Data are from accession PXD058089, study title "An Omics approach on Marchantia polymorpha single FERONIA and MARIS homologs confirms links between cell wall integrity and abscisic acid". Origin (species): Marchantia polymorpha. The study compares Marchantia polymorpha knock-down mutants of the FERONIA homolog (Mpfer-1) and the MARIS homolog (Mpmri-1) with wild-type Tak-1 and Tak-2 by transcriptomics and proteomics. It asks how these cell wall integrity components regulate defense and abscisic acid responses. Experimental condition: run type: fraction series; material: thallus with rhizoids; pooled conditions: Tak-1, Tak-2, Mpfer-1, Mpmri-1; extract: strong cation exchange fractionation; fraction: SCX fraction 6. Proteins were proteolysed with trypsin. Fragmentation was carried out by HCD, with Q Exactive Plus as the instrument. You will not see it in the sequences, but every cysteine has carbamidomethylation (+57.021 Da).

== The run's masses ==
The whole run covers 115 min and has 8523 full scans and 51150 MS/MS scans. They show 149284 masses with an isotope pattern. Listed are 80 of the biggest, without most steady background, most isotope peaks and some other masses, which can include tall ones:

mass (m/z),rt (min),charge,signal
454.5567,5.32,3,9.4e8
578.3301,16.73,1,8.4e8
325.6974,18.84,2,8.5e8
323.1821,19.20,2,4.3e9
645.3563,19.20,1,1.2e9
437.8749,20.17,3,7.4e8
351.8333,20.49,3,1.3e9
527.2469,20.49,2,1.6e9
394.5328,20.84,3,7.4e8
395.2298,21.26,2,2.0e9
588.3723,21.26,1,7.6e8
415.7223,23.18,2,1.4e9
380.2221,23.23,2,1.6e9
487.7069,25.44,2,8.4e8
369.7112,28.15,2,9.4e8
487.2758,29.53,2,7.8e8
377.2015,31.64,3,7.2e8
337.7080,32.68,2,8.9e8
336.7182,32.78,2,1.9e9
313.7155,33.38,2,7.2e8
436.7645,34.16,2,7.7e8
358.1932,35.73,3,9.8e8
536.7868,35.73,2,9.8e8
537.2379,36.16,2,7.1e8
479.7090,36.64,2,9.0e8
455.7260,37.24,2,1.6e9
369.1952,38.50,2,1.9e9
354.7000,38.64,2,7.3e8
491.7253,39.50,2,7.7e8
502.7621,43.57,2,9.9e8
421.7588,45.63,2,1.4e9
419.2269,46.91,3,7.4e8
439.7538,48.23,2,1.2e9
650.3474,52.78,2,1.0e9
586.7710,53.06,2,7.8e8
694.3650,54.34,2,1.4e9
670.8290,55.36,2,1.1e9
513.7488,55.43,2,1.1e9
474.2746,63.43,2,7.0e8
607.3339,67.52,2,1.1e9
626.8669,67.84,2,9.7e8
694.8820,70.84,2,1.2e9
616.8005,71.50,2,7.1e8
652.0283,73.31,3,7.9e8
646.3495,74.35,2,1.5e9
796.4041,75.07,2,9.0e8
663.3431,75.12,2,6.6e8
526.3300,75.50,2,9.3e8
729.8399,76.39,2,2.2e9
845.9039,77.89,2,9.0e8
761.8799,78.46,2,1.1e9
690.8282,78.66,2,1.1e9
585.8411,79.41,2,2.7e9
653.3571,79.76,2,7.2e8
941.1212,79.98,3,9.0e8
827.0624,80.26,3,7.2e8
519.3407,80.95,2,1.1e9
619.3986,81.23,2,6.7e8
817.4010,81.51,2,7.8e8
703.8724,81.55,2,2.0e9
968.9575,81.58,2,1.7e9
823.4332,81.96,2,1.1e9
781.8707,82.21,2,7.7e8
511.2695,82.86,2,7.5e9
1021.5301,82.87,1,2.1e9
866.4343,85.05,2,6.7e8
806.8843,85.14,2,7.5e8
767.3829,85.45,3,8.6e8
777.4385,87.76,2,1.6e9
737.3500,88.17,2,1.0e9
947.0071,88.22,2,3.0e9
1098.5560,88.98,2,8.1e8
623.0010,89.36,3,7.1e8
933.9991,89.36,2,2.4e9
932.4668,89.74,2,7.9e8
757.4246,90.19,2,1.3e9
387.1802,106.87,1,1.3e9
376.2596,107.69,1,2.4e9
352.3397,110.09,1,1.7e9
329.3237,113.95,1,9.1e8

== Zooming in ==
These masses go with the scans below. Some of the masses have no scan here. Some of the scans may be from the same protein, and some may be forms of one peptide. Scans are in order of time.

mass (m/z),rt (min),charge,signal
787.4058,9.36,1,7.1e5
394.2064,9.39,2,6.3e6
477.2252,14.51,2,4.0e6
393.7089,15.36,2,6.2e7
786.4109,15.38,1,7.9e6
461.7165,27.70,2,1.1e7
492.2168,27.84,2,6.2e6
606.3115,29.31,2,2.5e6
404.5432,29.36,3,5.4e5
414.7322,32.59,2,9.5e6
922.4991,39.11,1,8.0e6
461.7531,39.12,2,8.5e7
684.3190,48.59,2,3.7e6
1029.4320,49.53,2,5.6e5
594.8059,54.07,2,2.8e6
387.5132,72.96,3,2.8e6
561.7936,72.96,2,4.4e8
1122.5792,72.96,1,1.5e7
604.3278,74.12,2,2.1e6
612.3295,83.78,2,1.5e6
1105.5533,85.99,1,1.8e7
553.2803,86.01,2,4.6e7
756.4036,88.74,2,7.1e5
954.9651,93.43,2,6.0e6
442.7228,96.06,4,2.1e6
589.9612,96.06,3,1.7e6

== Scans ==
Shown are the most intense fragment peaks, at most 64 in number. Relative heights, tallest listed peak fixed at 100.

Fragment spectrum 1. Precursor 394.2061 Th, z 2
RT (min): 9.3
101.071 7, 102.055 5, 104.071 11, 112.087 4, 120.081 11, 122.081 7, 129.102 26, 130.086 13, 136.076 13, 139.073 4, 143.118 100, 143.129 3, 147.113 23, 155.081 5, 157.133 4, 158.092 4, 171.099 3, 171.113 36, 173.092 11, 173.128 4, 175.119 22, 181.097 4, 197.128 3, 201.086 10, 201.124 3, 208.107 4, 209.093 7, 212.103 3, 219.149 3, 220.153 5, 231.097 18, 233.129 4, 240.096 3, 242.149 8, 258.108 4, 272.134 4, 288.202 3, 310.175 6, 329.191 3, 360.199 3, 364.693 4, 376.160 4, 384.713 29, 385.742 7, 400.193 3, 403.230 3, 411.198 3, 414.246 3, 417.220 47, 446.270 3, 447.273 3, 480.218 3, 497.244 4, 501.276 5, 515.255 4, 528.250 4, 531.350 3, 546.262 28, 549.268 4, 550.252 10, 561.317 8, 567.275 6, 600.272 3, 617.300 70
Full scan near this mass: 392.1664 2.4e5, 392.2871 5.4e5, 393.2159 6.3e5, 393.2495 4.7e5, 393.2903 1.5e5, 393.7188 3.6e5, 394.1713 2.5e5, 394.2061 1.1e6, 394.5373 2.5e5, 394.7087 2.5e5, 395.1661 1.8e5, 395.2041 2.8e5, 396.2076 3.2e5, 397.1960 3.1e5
Annotation: [(102.055, "E immonium"), (112.087, "R-NH3 immonium"), (143.118, "a2"), (158.092, "y1-NH3"), (171.113, "b2"), (173.092, "internal AE-CO"), (175.119, "y1"), (201.086, "internal AE"), (240.096, "internal AEG-H2O"), (242.149, "b3"), (258.108, "internal AEG"), (272.134, "y2-NH3"), (360.199, "y3"), (400.193, "y4-NH3"), (417.220, "y4"), (528.250, "y5-H2O"), (546.262, "y5"), (600.272, "y6-NH3"), (617.300, "y6")]
Potential peptides: {"GIAEGANR": "99%"}
Protein: Metallo-beta-lactamase domain-containing protein (Mp_3g10830, A0AAF6AZH6)

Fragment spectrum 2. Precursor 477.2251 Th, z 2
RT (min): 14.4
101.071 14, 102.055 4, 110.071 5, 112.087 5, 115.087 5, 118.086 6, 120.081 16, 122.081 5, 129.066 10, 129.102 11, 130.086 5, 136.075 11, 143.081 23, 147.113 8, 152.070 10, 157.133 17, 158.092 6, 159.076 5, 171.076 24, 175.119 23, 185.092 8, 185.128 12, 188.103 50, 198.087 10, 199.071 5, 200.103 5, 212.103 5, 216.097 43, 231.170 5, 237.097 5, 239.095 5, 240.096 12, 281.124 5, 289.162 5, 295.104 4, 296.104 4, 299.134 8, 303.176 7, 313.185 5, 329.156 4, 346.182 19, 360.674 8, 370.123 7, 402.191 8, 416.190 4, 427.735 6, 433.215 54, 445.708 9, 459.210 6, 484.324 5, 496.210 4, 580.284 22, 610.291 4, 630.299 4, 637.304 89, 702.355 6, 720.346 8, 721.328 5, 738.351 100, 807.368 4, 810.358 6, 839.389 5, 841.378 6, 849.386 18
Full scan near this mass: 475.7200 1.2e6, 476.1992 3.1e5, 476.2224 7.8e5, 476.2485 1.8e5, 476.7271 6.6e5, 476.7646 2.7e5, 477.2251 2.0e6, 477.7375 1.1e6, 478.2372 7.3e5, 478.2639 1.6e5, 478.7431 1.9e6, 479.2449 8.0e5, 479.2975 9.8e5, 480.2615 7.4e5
Annotation: [(112.087, "R-NH3 immonium"), (120.081, "F immonium"), (158.092, "y1-NH3"), (159.076, "internal TG"), (175.119, "y1"), (188.103, "a2"), (198.087, "b2-H2O"), (199.071, "b2-NH3"), (216.097, "b2"), (289.162, "y3"), (299.134, "b3-H2O"), (329.156, "y4-NH3"), (346.182, "y4"), (360.674, "y8-H2O++"), (416.190, "y5-NH3"), (433.215, "y5"), (580.284, "y6"), (637.304, "y7"), (720.346, "y8-H2O"), (721.328, "y8-NH3"), (738.351, "y8")]
Potential peptides: {"NTTGFSGGGR": "99%"}
Protein: RRM domain-containing protein (AXG93_3617s1200, A0A176WDB5)

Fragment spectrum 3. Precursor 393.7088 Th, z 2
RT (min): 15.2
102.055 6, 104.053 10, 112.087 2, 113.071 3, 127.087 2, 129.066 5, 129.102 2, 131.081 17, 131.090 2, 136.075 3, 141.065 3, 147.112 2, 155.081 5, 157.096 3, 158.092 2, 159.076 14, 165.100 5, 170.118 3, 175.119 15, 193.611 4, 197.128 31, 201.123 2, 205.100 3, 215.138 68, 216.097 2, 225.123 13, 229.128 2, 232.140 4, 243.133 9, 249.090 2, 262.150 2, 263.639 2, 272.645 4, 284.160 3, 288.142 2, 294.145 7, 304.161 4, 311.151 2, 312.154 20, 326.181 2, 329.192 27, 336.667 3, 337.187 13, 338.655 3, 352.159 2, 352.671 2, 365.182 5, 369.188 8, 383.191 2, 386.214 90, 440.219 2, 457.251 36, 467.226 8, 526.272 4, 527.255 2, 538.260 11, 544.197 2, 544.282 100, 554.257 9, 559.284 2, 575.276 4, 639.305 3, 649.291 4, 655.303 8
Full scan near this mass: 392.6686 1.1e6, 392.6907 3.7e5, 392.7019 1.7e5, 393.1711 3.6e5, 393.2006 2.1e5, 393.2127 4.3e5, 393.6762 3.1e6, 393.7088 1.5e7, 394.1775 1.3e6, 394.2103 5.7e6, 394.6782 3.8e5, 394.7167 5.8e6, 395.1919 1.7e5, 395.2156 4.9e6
Annotation: [(102.055, "a1"), (112.087, "R-NH3 immonium"), (127.087, "internal GP-CO"), (129.066, "internal AG"), (131.081, "internal SA-CO"), (141.065, "internal SA-H2O"), (155.081, "internal GP"), (158.092, "y1-NH3"), (159.076, "internal SA"), (175.119, "y1"), (193.611, "y4++"), (201.123, "internal LS"), (215.138, "a2"), (216.097, "internal SAG"), (225.123, "b2-H2O"), (229.128, "y5++"), (232.140, "y2"), (243.133, "b2"), (263.639, "y6-H2O++"), (272.645, "y6++"), (312.154, "b3-H2O"), (329.192, "y3"), (369.188, "y4-NH3"), (383.191, "b4-H2O"), (386.214, "y4"), (457.251, "y5"), (526.272, "y6-H2O"), (527.255, "y6-NH3"), (544.282, "y6")]
Potential peptides: {"ELSAGPGR": "99%"}
Protein: RRM domain-containing protein (AXG93_3617s1200, A0A176WDB5)

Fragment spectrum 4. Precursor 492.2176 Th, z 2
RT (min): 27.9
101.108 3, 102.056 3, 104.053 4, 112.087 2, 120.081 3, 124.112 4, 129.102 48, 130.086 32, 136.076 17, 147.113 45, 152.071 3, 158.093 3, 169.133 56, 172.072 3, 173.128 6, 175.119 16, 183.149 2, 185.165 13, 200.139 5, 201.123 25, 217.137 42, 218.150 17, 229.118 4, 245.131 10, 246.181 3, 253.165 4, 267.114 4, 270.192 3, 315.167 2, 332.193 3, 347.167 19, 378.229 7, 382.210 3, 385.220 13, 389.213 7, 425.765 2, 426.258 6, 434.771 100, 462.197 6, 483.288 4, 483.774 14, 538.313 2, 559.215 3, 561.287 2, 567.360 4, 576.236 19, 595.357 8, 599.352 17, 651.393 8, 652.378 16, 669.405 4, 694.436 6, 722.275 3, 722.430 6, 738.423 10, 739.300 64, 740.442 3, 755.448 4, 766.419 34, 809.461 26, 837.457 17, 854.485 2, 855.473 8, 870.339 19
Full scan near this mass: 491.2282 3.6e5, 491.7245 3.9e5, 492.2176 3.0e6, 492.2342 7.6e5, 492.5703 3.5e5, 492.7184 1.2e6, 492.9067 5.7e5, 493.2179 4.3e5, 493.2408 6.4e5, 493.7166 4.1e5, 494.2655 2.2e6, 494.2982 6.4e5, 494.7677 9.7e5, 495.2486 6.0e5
Annotation: [(104.053, "M immonium"), (112.087, "R-NH3 immonium"), (136.076, "Y immonium"), (158.093, "y1-NH3"), (175.119, "y1"), (217.137, "a2"), (245.131, "b2"), (347.167, "y3"), (462.197, "y4"), (559.215, "y5-NH3"), (576.236, "y5"), (722.275, "y6-NH3"), (739.300, "y6"), (870.339, "y7")]
Potential peptides: {"LMYNDGDR": "99%"}
Protein: Metallo-beta-lactamase domain-containing protein (Mp_3g10830, A0AAF6AZH6)

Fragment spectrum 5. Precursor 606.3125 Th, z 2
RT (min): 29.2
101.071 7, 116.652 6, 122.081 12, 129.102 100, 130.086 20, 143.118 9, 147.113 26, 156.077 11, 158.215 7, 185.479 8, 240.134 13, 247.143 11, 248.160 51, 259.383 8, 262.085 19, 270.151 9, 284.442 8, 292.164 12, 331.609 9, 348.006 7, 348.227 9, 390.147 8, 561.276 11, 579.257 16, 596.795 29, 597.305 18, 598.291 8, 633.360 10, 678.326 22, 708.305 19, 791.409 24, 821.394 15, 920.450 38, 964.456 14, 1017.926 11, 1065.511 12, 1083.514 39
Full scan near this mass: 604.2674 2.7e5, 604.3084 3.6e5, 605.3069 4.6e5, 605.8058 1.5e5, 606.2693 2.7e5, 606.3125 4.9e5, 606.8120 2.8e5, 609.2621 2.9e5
Annotation: [(129.102, "y1-H2O"), (130.086, "y1-NH3"), (147.113, "y1"), (248.160, "y2"), (292.164, "b2"), (579.257, "y5"), (597.305, "p-H2O++"), (633.360, "b5"), (678.326, "y6"), (791.409, "y7"), (920.450, "y8"), (964.456, "b8"), (1065.511, "b9"), (1083.514, "y9")]
Potential peptides: {"KYEIVSEDTK": "99%"}
Protein: Metallo-beta-lactamase domain-containing protein (Mp_3g10830, A0AAF6AZH6)

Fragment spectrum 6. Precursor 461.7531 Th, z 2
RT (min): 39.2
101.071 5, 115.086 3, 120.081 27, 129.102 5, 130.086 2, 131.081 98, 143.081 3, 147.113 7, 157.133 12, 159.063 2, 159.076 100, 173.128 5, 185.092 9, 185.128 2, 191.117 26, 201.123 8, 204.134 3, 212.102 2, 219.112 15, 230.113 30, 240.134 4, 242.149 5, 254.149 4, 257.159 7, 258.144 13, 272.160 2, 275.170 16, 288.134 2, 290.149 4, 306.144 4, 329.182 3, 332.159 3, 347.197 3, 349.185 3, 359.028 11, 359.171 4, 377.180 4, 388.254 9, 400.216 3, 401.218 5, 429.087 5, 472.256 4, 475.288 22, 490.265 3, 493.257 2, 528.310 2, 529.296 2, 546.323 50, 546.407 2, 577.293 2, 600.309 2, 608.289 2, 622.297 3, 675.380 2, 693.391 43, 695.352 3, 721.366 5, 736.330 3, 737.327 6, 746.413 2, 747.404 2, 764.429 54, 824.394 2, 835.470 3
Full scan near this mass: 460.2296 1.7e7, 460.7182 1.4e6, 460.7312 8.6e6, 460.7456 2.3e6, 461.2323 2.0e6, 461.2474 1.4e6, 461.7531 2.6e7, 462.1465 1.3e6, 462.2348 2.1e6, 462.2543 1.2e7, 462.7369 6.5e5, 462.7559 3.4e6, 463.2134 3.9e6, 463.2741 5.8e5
Annotation: [(101.071, "Q immonium"), (115.086, "internal AA-CO"), (120.081, "F immonium"), (129.102, "y1-H2O"), (130.086, "y1-NH3"), (131.081, "a2"), (143.081, "internal AA"), (147.113, "y1"), (159.076, "b2"), (173.128, "internal SL-CO"), (191.117, "internal AF-CO"), (201.123, "internal SL"), (212.102, "b3-H2O"), (219.112, "internal AF"), (230.113, "b3"), (242.149, "internal LQ"), (254.149, "internal ASL-H2O"), (257.159, "y2-H2O"), (258.144, "y2-NH3"), (272.160, "internal ASL"), (275.170, "y2"), (288.134, "internal FAS-H2O"), (290.149, "internal AAF"), (306.144, "internal FAS"), (329.182, "internal SLQ"), (347.197, "y6++"), (349.185, "a4"), (359.171, "b4-H2O"), (377.180, "b4"), (388.254, "y3"), (400.216, "internal ASLQ"), (475.288, "y4"), (528.310, "y5-H2O"), (529.296, "y5-NH3"), (546.323, "y5"), (675.380, "y6-H2O"), (693.391, "y6"), (746.413, "y7-H2O"), (747.404, "y7-NH3"), (764.429, "y7"), (835.470, "y8")]
Potential peptides: {"SAAFASLQK": "99%"}
Protein: STI1 domain-containing protein (AXG93_2953s1090, A0A176WLB3)

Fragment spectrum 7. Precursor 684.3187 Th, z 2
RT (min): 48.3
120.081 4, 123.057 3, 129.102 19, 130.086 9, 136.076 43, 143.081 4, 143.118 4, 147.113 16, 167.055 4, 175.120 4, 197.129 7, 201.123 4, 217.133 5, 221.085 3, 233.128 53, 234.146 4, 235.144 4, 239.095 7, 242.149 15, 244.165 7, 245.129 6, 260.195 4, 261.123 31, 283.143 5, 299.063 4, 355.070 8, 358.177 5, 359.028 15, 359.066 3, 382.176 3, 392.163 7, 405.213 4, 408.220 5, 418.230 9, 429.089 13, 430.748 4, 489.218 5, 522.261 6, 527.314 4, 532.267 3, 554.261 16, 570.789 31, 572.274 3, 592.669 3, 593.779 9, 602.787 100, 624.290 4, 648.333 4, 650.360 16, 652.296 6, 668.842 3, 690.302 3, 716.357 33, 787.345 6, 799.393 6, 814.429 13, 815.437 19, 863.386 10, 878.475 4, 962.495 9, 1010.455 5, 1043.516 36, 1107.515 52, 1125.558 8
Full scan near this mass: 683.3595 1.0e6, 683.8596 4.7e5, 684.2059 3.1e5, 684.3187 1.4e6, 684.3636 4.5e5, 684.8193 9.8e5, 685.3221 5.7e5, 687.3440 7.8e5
Annotation: [(120.081, "F immonium"), (129.102, "y1-H2O"), (130.086, "y1-NH3"), (136.076, "Y immonium"), (147.113, "y1"), (217.133, "internal PF-CO"), (233.128, "a2"), (234.146, "y2"), (245.129, "internal PF"), (261.123, "b2"), (358.177, "b3"), (392.163, "internal PFM[Oxidation]"), (418.230, "y4"), (489.218, "internal PPFM[Oxidation]"), (522.261, "y10-CH4SO++"), (532.267, "y5"), (554.261, "y10++"), (570.789, "y11-CH4SO++"), (593.779, "y11-H2O++"), (602.787, "y11++"), (716.357, "y7"), (799.393, "y8-CH4SO"), (863.386, "y8"), (1010.455, "y9"), (1043.516, "y10-CH4SO"), (1107.515, "y10")]
Potential peptides: {"YPPFM[Oxidation]PSNPSSK": "99%"}
Protein: GBF-interacting protein 1 N-terminal domain-containing protein (AXG93_3415s1270, A0A176WEL4)

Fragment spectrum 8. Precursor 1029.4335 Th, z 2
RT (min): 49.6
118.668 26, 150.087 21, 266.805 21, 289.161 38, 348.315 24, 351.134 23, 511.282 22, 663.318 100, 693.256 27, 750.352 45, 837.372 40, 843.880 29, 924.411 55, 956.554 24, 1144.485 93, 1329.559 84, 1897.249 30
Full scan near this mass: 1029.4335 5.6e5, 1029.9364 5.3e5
Annotation: [(289.161, "y3"), (663.318, "y7"), (750.352, "y8"), (837.372, "y9"), (924.411, "y10"), (1144.485, "y12"), (1329.559, "y14")]
Potential peptides: {"GGSYGSGYGQGYSSSPGGYGGR": "90%"}
Protein: RRM domain-containing protein (AXG93_3617s1200, A0A176WDB5)

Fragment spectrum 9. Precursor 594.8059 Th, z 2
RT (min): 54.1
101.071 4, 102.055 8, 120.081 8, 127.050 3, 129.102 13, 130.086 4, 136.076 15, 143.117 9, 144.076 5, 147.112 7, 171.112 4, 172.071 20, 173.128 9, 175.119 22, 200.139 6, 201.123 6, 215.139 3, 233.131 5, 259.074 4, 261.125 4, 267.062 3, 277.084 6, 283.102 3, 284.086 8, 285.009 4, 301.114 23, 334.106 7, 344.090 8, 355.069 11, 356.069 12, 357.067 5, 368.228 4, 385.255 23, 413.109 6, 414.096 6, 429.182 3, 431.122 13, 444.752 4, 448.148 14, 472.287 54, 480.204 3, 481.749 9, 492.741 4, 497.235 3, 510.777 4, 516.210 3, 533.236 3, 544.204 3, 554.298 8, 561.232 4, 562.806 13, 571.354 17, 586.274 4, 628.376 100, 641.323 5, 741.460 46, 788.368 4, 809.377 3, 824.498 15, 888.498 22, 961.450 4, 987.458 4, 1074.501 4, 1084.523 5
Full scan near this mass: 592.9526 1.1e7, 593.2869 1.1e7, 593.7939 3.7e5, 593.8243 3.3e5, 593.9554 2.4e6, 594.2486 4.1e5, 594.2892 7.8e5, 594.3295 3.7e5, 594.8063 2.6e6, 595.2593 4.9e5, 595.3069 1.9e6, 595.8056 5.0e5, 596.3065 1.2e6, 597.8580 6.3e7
Annotation: [(102.055, "E immonium"), (143.117, "internal LG-CO"), (144.076, "a2"), (171.112, "internal LG"), (172.071, "b2"), (175.119, "y1"), (233.131, "internal M[Oxidation]L-CO"), (259.074, "internal EM[Oxidation]-H2O"), (261.125, "internal M[Oxidation]L"), (277.084, "internal EM[Oxidation]"), (283.102, "b3-H2O"), (284.086, "b3-NH3"), (301.114, "b3"), (334.106, "internal GEM[Oxidation]"), (368.228, "y3-NH3"), (385.255, "y3"), (431.122, "b4-NH3"), (444.752, "y8++"), (448.148, "b4"), (472.287, "y4"), (497.235, "b5-CH4SO"), (533.236, "a5"), (544.204, "b5-NH3"), (561.232, "b5"), (562.806, "p-CH4SO++"), (571.354, "y5"), (628.376, "y6"), (741.460, "y7"), (824.498, "y8-CH4SO"), (888.498, "y8")]
Potential peptides: {"NGEM[Oxidation]LGVSPLR": "99%"}
Protein: Metallo-beta-lactamase domain-containing protein (Mp_3g10830, A0AAF6AZH6)

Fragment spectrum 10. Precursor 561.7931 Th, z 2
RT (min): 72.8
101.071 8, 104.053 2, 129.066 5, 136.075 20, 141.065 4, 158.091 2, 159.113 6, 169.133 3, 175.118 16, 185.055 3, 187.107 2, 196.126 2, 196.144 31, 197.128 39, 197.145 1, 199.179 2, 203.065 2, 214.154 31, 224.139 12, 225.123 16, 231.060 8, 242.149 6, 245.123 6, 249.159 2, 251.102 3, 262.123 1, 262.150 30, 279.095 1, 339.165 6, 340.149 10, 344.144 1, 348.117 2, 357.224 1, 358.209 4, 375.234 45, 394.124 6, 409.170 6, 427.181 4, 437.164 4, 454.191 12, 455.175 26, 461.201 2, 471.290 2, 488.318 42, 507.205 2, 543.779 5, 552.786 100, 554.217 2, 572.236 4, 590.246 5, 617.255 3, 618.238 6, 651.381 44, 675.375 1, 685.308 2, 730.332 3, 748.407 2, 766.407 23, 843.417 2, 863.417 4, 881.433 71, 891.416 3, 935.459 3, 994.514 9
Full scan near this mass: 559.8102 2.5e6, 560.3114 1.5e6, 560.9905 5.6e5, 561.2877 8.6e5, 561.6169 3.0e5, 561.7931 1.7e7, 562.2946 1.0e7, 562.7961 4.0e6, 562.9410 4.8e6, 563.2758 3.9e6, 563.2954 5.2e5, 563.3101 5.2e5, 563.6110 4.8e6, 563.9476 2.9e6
Annotation: [(101.071, "a1"), (136.075, "Y immonium"), (158.091, "y1-NH3"), (175.118, "y1"), (203.065, "internal DD-CO"), (214.154, "a2"), (224.139, "b2-H2O"), (225.123, "b2-NH3"), (231.060, "internal DD"), (242.149, "b2"), (245.123, "y2-NH3"), (251.102, "internal DY-CO"), (262.150, "y2"), (279.095, "internal DY"), (339.165, "b3-H2O"), (340.149, "b3-NH3"), (344.144, "internal LDD"), (357.224, "y3-H2O"), (358.209, "y3-NH3"), (375.234, "y3"), (394.124, "internal DDY"), (454.191, "b4-H2O"), (455.175, "b4-NH3"), (471.290, "y4-NH3"), (488.318, "y4"), (507.205, "internal LDDY"), (552.786, "p-H2O++"), (617.255, "b5-H2O"), (618.238, "b5-NH3"), (651.381, "y5"), (730.332, "b6-H2O"), (766.407, "y6"), (843.417, "b7-H2O"), (863.417, "y7-H2O"), (881.433, "y7"), (994.514, "y8")]
Potential peptides: {"QLDDYLLSR": "99%"}
Protein: Translation elongation factor EF1B beta/delta subunit guanine nucleotide exchange domain-containing protein (MARPO_0064s0033, A0A2R6WR75)

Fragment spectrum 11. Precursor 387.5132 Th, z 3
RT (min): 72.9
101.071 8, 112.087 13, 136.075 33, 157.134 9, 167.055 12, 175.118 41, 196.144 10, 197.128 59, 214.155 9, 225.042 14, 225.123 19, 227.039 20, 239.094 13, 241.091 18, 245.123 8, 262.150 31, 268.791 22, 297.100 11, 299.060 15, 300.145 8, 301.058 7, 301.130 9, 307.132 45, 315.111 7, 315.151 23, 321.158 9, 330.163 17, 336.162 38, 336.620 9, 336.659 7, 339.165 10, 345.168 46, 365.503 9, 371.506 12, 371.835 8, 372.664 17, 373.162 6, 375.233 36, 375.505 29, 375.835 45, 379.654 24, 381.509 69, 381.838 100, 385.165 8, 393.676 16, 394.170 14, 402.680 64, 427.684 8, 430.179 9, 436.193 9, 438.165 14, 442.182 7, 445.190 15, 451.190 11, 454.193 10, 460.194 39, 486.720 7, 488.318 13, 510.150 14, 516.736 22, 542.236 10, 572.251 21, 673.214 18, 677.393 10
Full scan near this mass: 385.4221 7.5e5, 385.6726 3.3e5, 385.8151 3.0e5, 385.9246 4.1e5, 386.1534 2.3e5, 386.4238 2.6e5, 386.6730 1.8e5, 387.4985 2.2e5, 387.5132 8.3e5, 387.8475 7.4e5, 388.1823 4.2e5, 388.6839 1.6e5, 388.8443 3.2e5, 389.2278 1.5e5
Compared with scan 10, the neutral mass is about 37.95 Da heavier. The peaks in common include that scan's y1, y2, y3 and y4.
Annotation: [(101.071, "a1"), (112.087, "R-NH3 immonium"), (136.075, "Y immonium"), (175.118, "y1"), (214.155, "a2"), (225.123, "b2-NH3"), (245.123, "y2-NH3"), (262.150, "y2"), (268.791, "y6+++"), (307.132, "y7+++"), (339.165, "b3-H2O"), (375.233, "y3"), (381.509, "p-H2O+++"), (381.838, "p-NH3+++"), (393.676, "y6-H2O++"), (394.170, "y6-NH3++"), (402.680, "y6++"), (451.190, "y7-H2O++"), (460.194, "y7++"), (488.318, "y4"), (510.150, "b4"), (516.736, "y8++"), (673.214, "b5")]
Potential peptides: {"QLDDYLLSR and a calcium ion in place of two protons (+37.947 Da), position not fixed by the fragments": "90%"}
Protein: Translation elongation factor EF1B beta/delta subunit guanine nucleotide exchange domain-containing protein (MARPO_0064s0033, A0A2R6WR75)

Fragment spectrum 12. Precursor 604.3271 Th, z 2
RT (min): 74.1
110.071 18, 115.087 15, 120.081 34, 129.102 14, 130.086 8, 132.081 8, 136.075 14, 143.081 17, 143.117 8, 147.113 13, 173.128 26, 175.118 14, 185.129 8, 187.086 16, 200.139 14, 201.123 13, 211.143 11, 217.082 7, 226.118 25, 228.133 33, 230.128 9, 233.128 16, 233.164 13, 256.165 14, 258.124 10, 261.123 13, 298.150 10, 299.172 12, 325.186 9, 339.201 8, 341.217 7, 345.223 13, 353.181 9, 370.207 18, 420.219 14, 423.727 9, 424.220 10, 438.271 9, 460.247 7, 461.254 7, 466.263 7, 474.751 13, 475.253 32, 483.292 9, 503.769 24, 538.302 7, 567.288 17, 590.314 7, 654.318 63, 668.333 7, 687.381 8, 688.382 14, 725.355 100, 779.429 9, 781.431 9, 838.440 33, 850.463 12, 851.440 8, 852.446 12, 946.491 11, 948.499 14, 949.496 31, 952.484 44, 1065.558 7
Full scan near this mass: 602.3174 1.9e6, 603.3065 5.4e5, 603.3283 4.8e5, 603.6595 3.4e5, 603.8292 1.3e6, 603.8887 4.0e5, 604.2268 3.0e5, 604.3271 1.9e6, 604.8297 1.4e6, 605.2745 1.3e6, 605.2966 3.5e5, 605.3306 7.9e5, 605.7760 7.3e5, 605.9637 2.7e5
Annotation: [(115.087, "a2"), (120.081, "F immonium"), (143.081, "b2"), (175.118, "y1"), (185.129, "internal AL"), (200.139, "internal LN-CO"), (228.133, "internal LN"), (256.165, "b3"), (299.172, "internal ALN"), (341.217, "internal LNL"), (353.181, "b4-NH3"), (370.207, "b4"), (420.219, "y4"), (466.263, "b5-NH3"), (483.292, "b5"), (567.288, "y5"), (654.318, "y6"), (725.355, "y7"), (838.440, "y8"), (946.491, "b10"), (952.484, "y9"), (1065.558, "y10")]
Potential peptides: {"AALNLASFGTSR": "99%"}
Protein: Metallo-beta-lactamase domain-containing protein (Mp_3g10830, A0AAF6AZH6)

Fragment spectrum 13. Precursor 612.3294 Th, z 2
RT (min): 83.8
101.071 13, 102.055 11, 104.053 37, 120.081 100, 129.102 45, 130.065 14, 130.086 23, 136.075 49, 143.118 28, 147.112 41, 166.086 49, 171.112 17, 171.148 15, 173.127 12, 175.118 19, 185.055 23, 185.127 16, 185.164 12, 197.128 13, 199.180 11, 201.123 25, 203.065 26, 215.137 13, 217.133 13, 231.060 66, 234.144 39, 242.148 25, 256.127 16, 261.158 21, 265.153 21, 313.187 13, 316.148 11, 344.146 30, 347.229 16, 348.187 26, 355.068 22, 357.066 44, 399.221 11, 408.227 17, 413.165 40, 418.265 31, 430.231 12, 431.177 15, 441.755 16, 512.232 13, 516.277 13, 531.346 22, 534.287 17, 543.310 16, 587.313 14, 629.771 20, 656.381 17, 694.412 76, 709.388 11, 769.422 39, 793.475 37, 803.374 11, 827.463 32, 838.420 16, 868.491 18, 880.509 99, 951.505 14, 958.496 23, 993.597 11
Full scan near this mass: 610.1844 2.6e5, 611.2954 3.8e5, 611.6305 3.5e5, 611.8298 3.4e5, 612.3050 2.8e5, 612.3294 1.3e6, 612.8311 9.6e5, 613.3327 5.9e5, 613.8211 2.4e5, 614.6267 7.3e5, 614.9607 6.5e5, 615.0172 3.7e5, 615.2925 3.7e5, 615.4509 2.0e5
Annotation: [(129.102, "y1-H2O"), (130.086, "y1-NH3"), (136.075, "Y immonium"), (147.112, "y1"), (203.065, "a2"), (231.060, "b2"), (234.144, "y2"), (316.148, "a3"), (344.146, "b3"), (347.229, "y3"), (413.165, "b4-H2O"), (418.265, "y4"), (431.177, "b4"), (512.232, "b5-H2O"), (531.346, "y5"), (694.412, "y6"), (793.475, "y7"), (880.509, "y8"), (993.597, "y9")]
Potential peptides: {"DDLSVYLAISK": "99%"}
Protein: Translation elongation factor EF1B beta/delta subunit guanine nucleotide exchange domain-containing protein (MARPO_0064s0033, A0A2R6WR75)

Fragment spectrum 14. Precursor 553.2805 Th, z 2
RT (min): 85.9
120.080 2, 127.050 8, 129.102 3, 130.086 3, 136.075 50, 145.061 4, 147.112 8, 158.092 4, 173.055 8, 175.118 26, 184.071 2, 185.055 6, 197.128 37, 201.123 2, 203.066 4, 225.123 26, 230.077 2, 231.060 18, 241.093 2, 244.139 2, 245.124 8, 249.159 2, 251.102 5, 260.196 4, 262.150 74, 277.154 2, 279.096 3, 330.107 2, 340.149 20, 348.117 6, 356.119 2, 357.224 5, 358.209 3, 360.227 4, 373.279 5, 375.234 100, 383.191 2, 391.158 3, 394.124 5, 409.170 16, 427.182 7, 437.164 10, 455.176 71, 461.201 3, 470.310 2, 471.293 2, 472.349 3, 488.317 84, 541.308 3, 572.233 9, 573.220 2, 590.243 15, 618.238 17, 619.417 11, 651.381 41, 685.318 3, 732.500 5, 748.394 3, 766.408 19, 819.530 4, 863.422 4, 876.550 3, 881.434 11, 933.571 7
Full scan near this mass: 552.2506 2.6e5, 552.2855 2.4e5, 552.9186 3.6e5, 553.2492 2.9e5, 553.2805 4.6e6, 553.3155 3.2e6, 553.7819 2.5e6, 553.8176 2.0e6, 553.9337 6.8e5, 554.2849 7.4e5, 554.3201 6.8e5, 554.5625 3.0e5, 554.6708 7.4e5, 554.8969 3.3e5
Compared with scan 10, this peptide measures about 17.03 Da lighter. Recurring here: scan 10's y1, y2, y3, y4, y5, y6 and y7. Shifted by that mass: scan 10's b2 to 225.123.
Annotation: [(136.075, "Y immonium"), (158.092, "y1-NH3"), (175.118, "y1"), (197.128, "a2"), (201.123, "internal LS"), (203.066, "internal DD-CO"), (225.123, "b2"), (231.060, "internal DD"), (244.139, "y2-H2O"), (245.124, "y2-NH3"), (249.159, "internal YL-CO"), (251.102, "internal DY-CO"), (262.150, "y2"), (277.154, "internal YL"), (279.096, "internal DY"), (340.149, "b3"), (357.224, "y3-H2O"), (358.209, "y3-NH3"), (375.234, "y3"), (394.124, "internal DDY"), (427.182, "a4"), (437.164, "b4-H2O"), (455.176, "b4"), (470.310, "y4-H2O"), (471.293, "y4-NH3"), (488.317, "y4"), (590.243, "a5"), (618.238, "b5"), (651.381, "y5"), (748.394, "y6-H2O"), (766.408, "y6"), (863.422, "y7-H2O"), (881.434, "y7")]
Potential peptides: {"[Gln->pyro-Glu]-QLDDYLLSR": "99%"}
Protein: Translation elongation factor EF1B beta/delta subunit guanine nucleotide exchange domain-containing protein (MARPO_0064s0033, A0A2R6WR75)
Likely interfering peptide: GDGGSIFVLLK [z=2] - y1 147.112, b2 173.055, b3 230.077, y2 260.196, y3 373.279, y4 472.349, y5 619.417, y6 732.500, y7 819.530, y8 876.550, y9 933.571

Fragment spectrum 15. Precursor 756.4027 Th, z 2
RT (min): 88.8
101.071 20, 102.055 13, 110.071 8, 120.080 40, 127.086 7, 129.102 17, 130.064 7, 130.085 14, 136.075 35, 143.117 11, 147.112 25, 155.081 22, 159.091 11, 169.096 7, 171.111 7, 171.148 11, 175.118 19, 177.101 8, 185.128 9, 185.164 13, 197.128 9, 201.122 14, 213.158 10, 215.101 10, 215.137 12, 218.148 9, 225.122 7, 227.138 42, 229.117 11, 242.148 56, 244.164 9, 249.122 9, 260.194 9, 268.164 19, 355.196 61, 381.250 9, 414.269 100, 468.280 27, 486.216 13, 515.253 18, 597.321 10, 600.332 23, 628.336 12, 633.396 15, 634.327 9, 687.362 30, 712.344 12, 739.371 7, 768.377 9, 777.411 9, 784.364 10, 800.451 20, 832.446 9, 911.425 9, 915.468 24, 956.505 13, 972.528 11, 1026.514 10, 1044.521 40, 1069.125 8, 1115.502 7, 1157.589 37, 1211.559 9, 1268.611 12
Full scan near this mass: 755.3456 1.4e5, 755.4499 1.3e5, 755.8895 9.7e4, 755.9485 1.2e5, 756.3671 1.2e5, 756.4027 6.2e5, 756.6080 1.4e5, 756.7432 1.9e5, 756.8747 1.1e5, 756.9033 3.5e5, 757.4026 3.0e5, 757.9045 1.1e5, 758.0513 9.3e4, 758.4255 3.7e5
Annotation: [(101.071, "Q immonium"), (102.055, "E immonium"), (127.086, "internal PG-CO"), (129.102, "y1-H2O"), (130.085, "y1-NH3"), (143.117, "internal GL-CO"), (147.112, "y1"), (155.081, "internal PG"), (171.111, "internal GL"), (201.122, "internal LS"), (227.138, "b2"), (229.117, "internal DL"), (242.148, "internal LQ"), (260.194, "y2"), (268.164, "internal PGL"), (355.196, "b3"), (414.269, "y4"), (468.280, "b4"), (486.216, "internal QLED"), (597.321, "b5"), (600.332, "y6"), (634.327, "y12-H2O++"), (687.362, "y7"), (712.344, "b6"), (800.451, "y8"), (915.468, "y9"), (1026.514, "y10-H2O"), (1044.521, "y10"), (1157.589, "y11")]
Potential peptides: {"[Acetyl]-ALQLEDLSGEPGLK": "99%"}
Protein: Translation elongation factor EF1B beta/delta subunit guanine nucleotide exchange domain-containing protein (MARPO_0064s0033, A0A2R6WR75)

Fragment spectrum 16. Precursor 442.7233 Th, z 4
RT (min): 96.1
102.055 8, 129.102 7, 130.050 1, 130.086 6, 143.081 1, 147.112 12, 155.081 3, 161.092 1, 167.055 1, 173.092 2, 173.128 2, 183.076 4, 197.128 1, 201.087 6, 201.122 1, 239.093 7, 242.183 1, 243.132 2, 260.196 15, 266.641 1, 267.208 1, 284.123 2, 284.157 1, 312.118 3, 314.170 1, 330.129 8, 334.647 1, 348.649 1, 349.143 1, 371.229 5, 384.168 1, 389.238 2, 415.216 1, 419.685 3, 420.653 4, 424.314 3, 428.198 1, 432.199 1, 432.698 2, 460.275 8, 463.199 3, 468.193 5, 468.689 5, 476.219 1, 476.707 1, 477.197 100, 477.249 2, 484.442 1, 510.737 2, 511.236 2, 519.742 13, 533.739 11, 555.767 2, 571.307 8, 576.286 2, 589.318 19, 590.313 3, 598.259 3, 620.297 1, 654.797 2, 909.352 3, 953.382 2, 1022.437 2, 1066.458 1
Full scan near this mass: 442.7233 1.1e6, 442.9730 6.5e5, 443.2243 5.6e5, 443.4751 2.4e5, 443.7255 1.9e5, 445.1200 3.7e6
Annotation: [(102.055, "E immonium"), (129.102, "y1-H2O"), (130.086, "y1-NH3"), (147.112, "y1"), (173.128, "a2"), (201.122, "b2"), (242.183, "y2-H2O"), (260.196, "y2"), (284.157, "b3-H2O"), (312.118, "internal EAE-H2O"), (314.170, "internal IEA"), (330.129, "internal EAE"), (371.229, "y3-H2O"), (389.238, "y3"), (460.275, "y4"), (571.307, "y5-H2O"), (589.318, "y5"), (620.297, "y11++"), (953.382, "b9"), (1066.458, "b10")]
Potential peptides: {"ISTVQEAADLIEAEIK, carrying a calcium ion in place of two protons (+37.947 Da) at an undetermined site": "90%"}
Protein: Acyl carrier protein (AXG93_4697s1140, A0A176VNJ3)

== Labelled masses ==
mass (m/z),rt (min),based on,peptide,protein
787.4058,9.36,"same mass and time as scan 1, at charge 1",GIAEGANR,Metallo-beta-lactamase domain-containing protein (A0AAF6AZH6)
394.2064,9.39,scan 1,GIAEGANR,Metallo-beta-lactamase domain-containing protein (A0AAF6AZH6)
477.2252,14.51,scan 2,NTTGFSGGGR,RRM domain-containing protein (A0A176WDB5)
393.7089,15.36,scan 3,ELSAGPGR,RRM domain-containing protein (A0A176WDB5)
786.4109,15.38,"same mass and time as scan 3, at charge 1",ELSAGPGR,RRM domain-containing protein (A0A176WDB5)
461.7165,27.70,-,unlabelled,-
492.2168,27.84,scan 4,LMYNDGDR,Metallo-beta-lactamase domain-containing protein (A0AAF6AZH6)
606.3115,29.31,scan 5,KYEIVSEDTK,Metallo-beta-lactamase domain-containing protein (A0AAF6AZH6)
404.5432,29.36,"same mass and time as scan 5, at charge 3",KYEIVSEDTK,Metallo-beta-lactamase domain-containing protein (A0AAF6AZH6)
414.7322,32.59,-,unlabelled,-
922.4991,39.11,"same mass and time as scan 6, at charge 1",SAAFASLQK,STI1 domain-containing protein (A0A176WLB3)
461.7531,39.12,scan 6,SAAFASLQK,STI1 domain-containing protein (A0A176WLB3)
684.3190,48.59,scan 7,YPPFM[Oxidation]PSNPSSK,GBF-interacting protein 1 N-terminal domain-containing protein (A0A176WEL4)
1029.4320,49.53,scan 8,GGSYGSGYGQGYSSSPGGYGGR,RRM domain-containing protein (A0A176WDB5)
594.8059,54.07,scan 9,NGEM[Oxidation]LGVSPLR,Metallo-beta-lactamase domain-containing protein (A0AAF6AZH6)
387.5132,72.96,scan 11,"QLDDYLLSR and a calcium ion in place of two protons (+37.947 Da), position not fixed by the fragments",Translation elongation factor EF1B beta/delta subunit guanine nucleotide exchange domain-containing protein (A0A2R6WR75)
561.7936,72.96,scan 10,QLDDYLLSR,Translation elongation factor EF1B beta/delta subunit guanine nucleotide exchange domain-containing protein (A0A2R6WR75)
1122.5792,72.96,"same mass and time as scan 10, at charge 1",QLDDYLLSR,Translation elongation factor EF1B beta/delta subunit guanine nucleotide exchange domain-containing protein (A0A2R6WR75)
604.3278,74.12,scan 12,AALNLASFGTSR,Metallo-beta-lactamase domain-containing protein (A0AAF6AZH6)
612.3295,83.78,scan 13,DDLSVYLAISK,Translation elongation factor EF1B beta/delta subunit guanine nucleotide exchange domain-containing protein (A0A2R6WR75)
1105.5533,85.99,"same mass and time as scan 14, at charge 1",[Gln->pyro-Glu]-QLDDYLLSR,Translation elongation factor EF1B beta/delta subunit guanine nucleotide exchange domain-containing protein (A0A2R6WR75)
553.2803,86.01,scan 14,[Gln->pyro-Glu]-QLDDYLLSR,Translation elongation factor EF1B beta/delta subunit guanine nucleotide exchange domain-containing protein (A0A2R6WR75)
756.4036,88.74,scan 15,[Acetyl]-ALQLEDLSGEPGLK,Translation elongation factor EF1B beta/delta subunit guanine nucleotide exchange domain-containing protein (A0A2R6WR75)
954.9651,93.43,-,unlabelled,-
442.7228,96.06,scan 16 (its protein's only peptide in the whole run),ISTVQEAADLIEAEIK with a calcium ion in place of two protons (+37.947 Da) (unlocalised),Acyl carrier protein (A0A176VNJ3) (rests on one peptide)
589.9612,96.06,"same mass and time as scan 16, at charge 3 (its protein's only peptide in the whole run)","ISTVQEAADLIEAEIK, carrying a calcium ion in place of two protons (+37.947 Da) at an undetermined site",Acyl carrier protein (A0A176VNJ3) (rests on one peptide)

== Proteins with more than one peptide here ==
- Scans 1, 4, 5, 9 and 12: 5 peptides of Metallo-beta-lactamase domain-containing protein (Mp_3g10830, A0AAF6AZH6). These scans cover residues 73-80, 402-413, 512-522, 541-548 and 848-857 of its 895 residues.
- Scans 2, 3 and 8: 3 peptides of RRM domain-containing protein (AXG93_3617s1200, A0A176WDB5). These scans cover residues 185-224 of its 510 residues.
- Scans 10, 11, 13, 14 and 15: 3 peptides of Translation elongation factor EF1B beta/delta subunit guanine nucleotide exchange domain-containing protein (MARPO_0064s0033, A0A2R6WR75). These scans cover residues 2-24 and 35-45 of its 244 residues.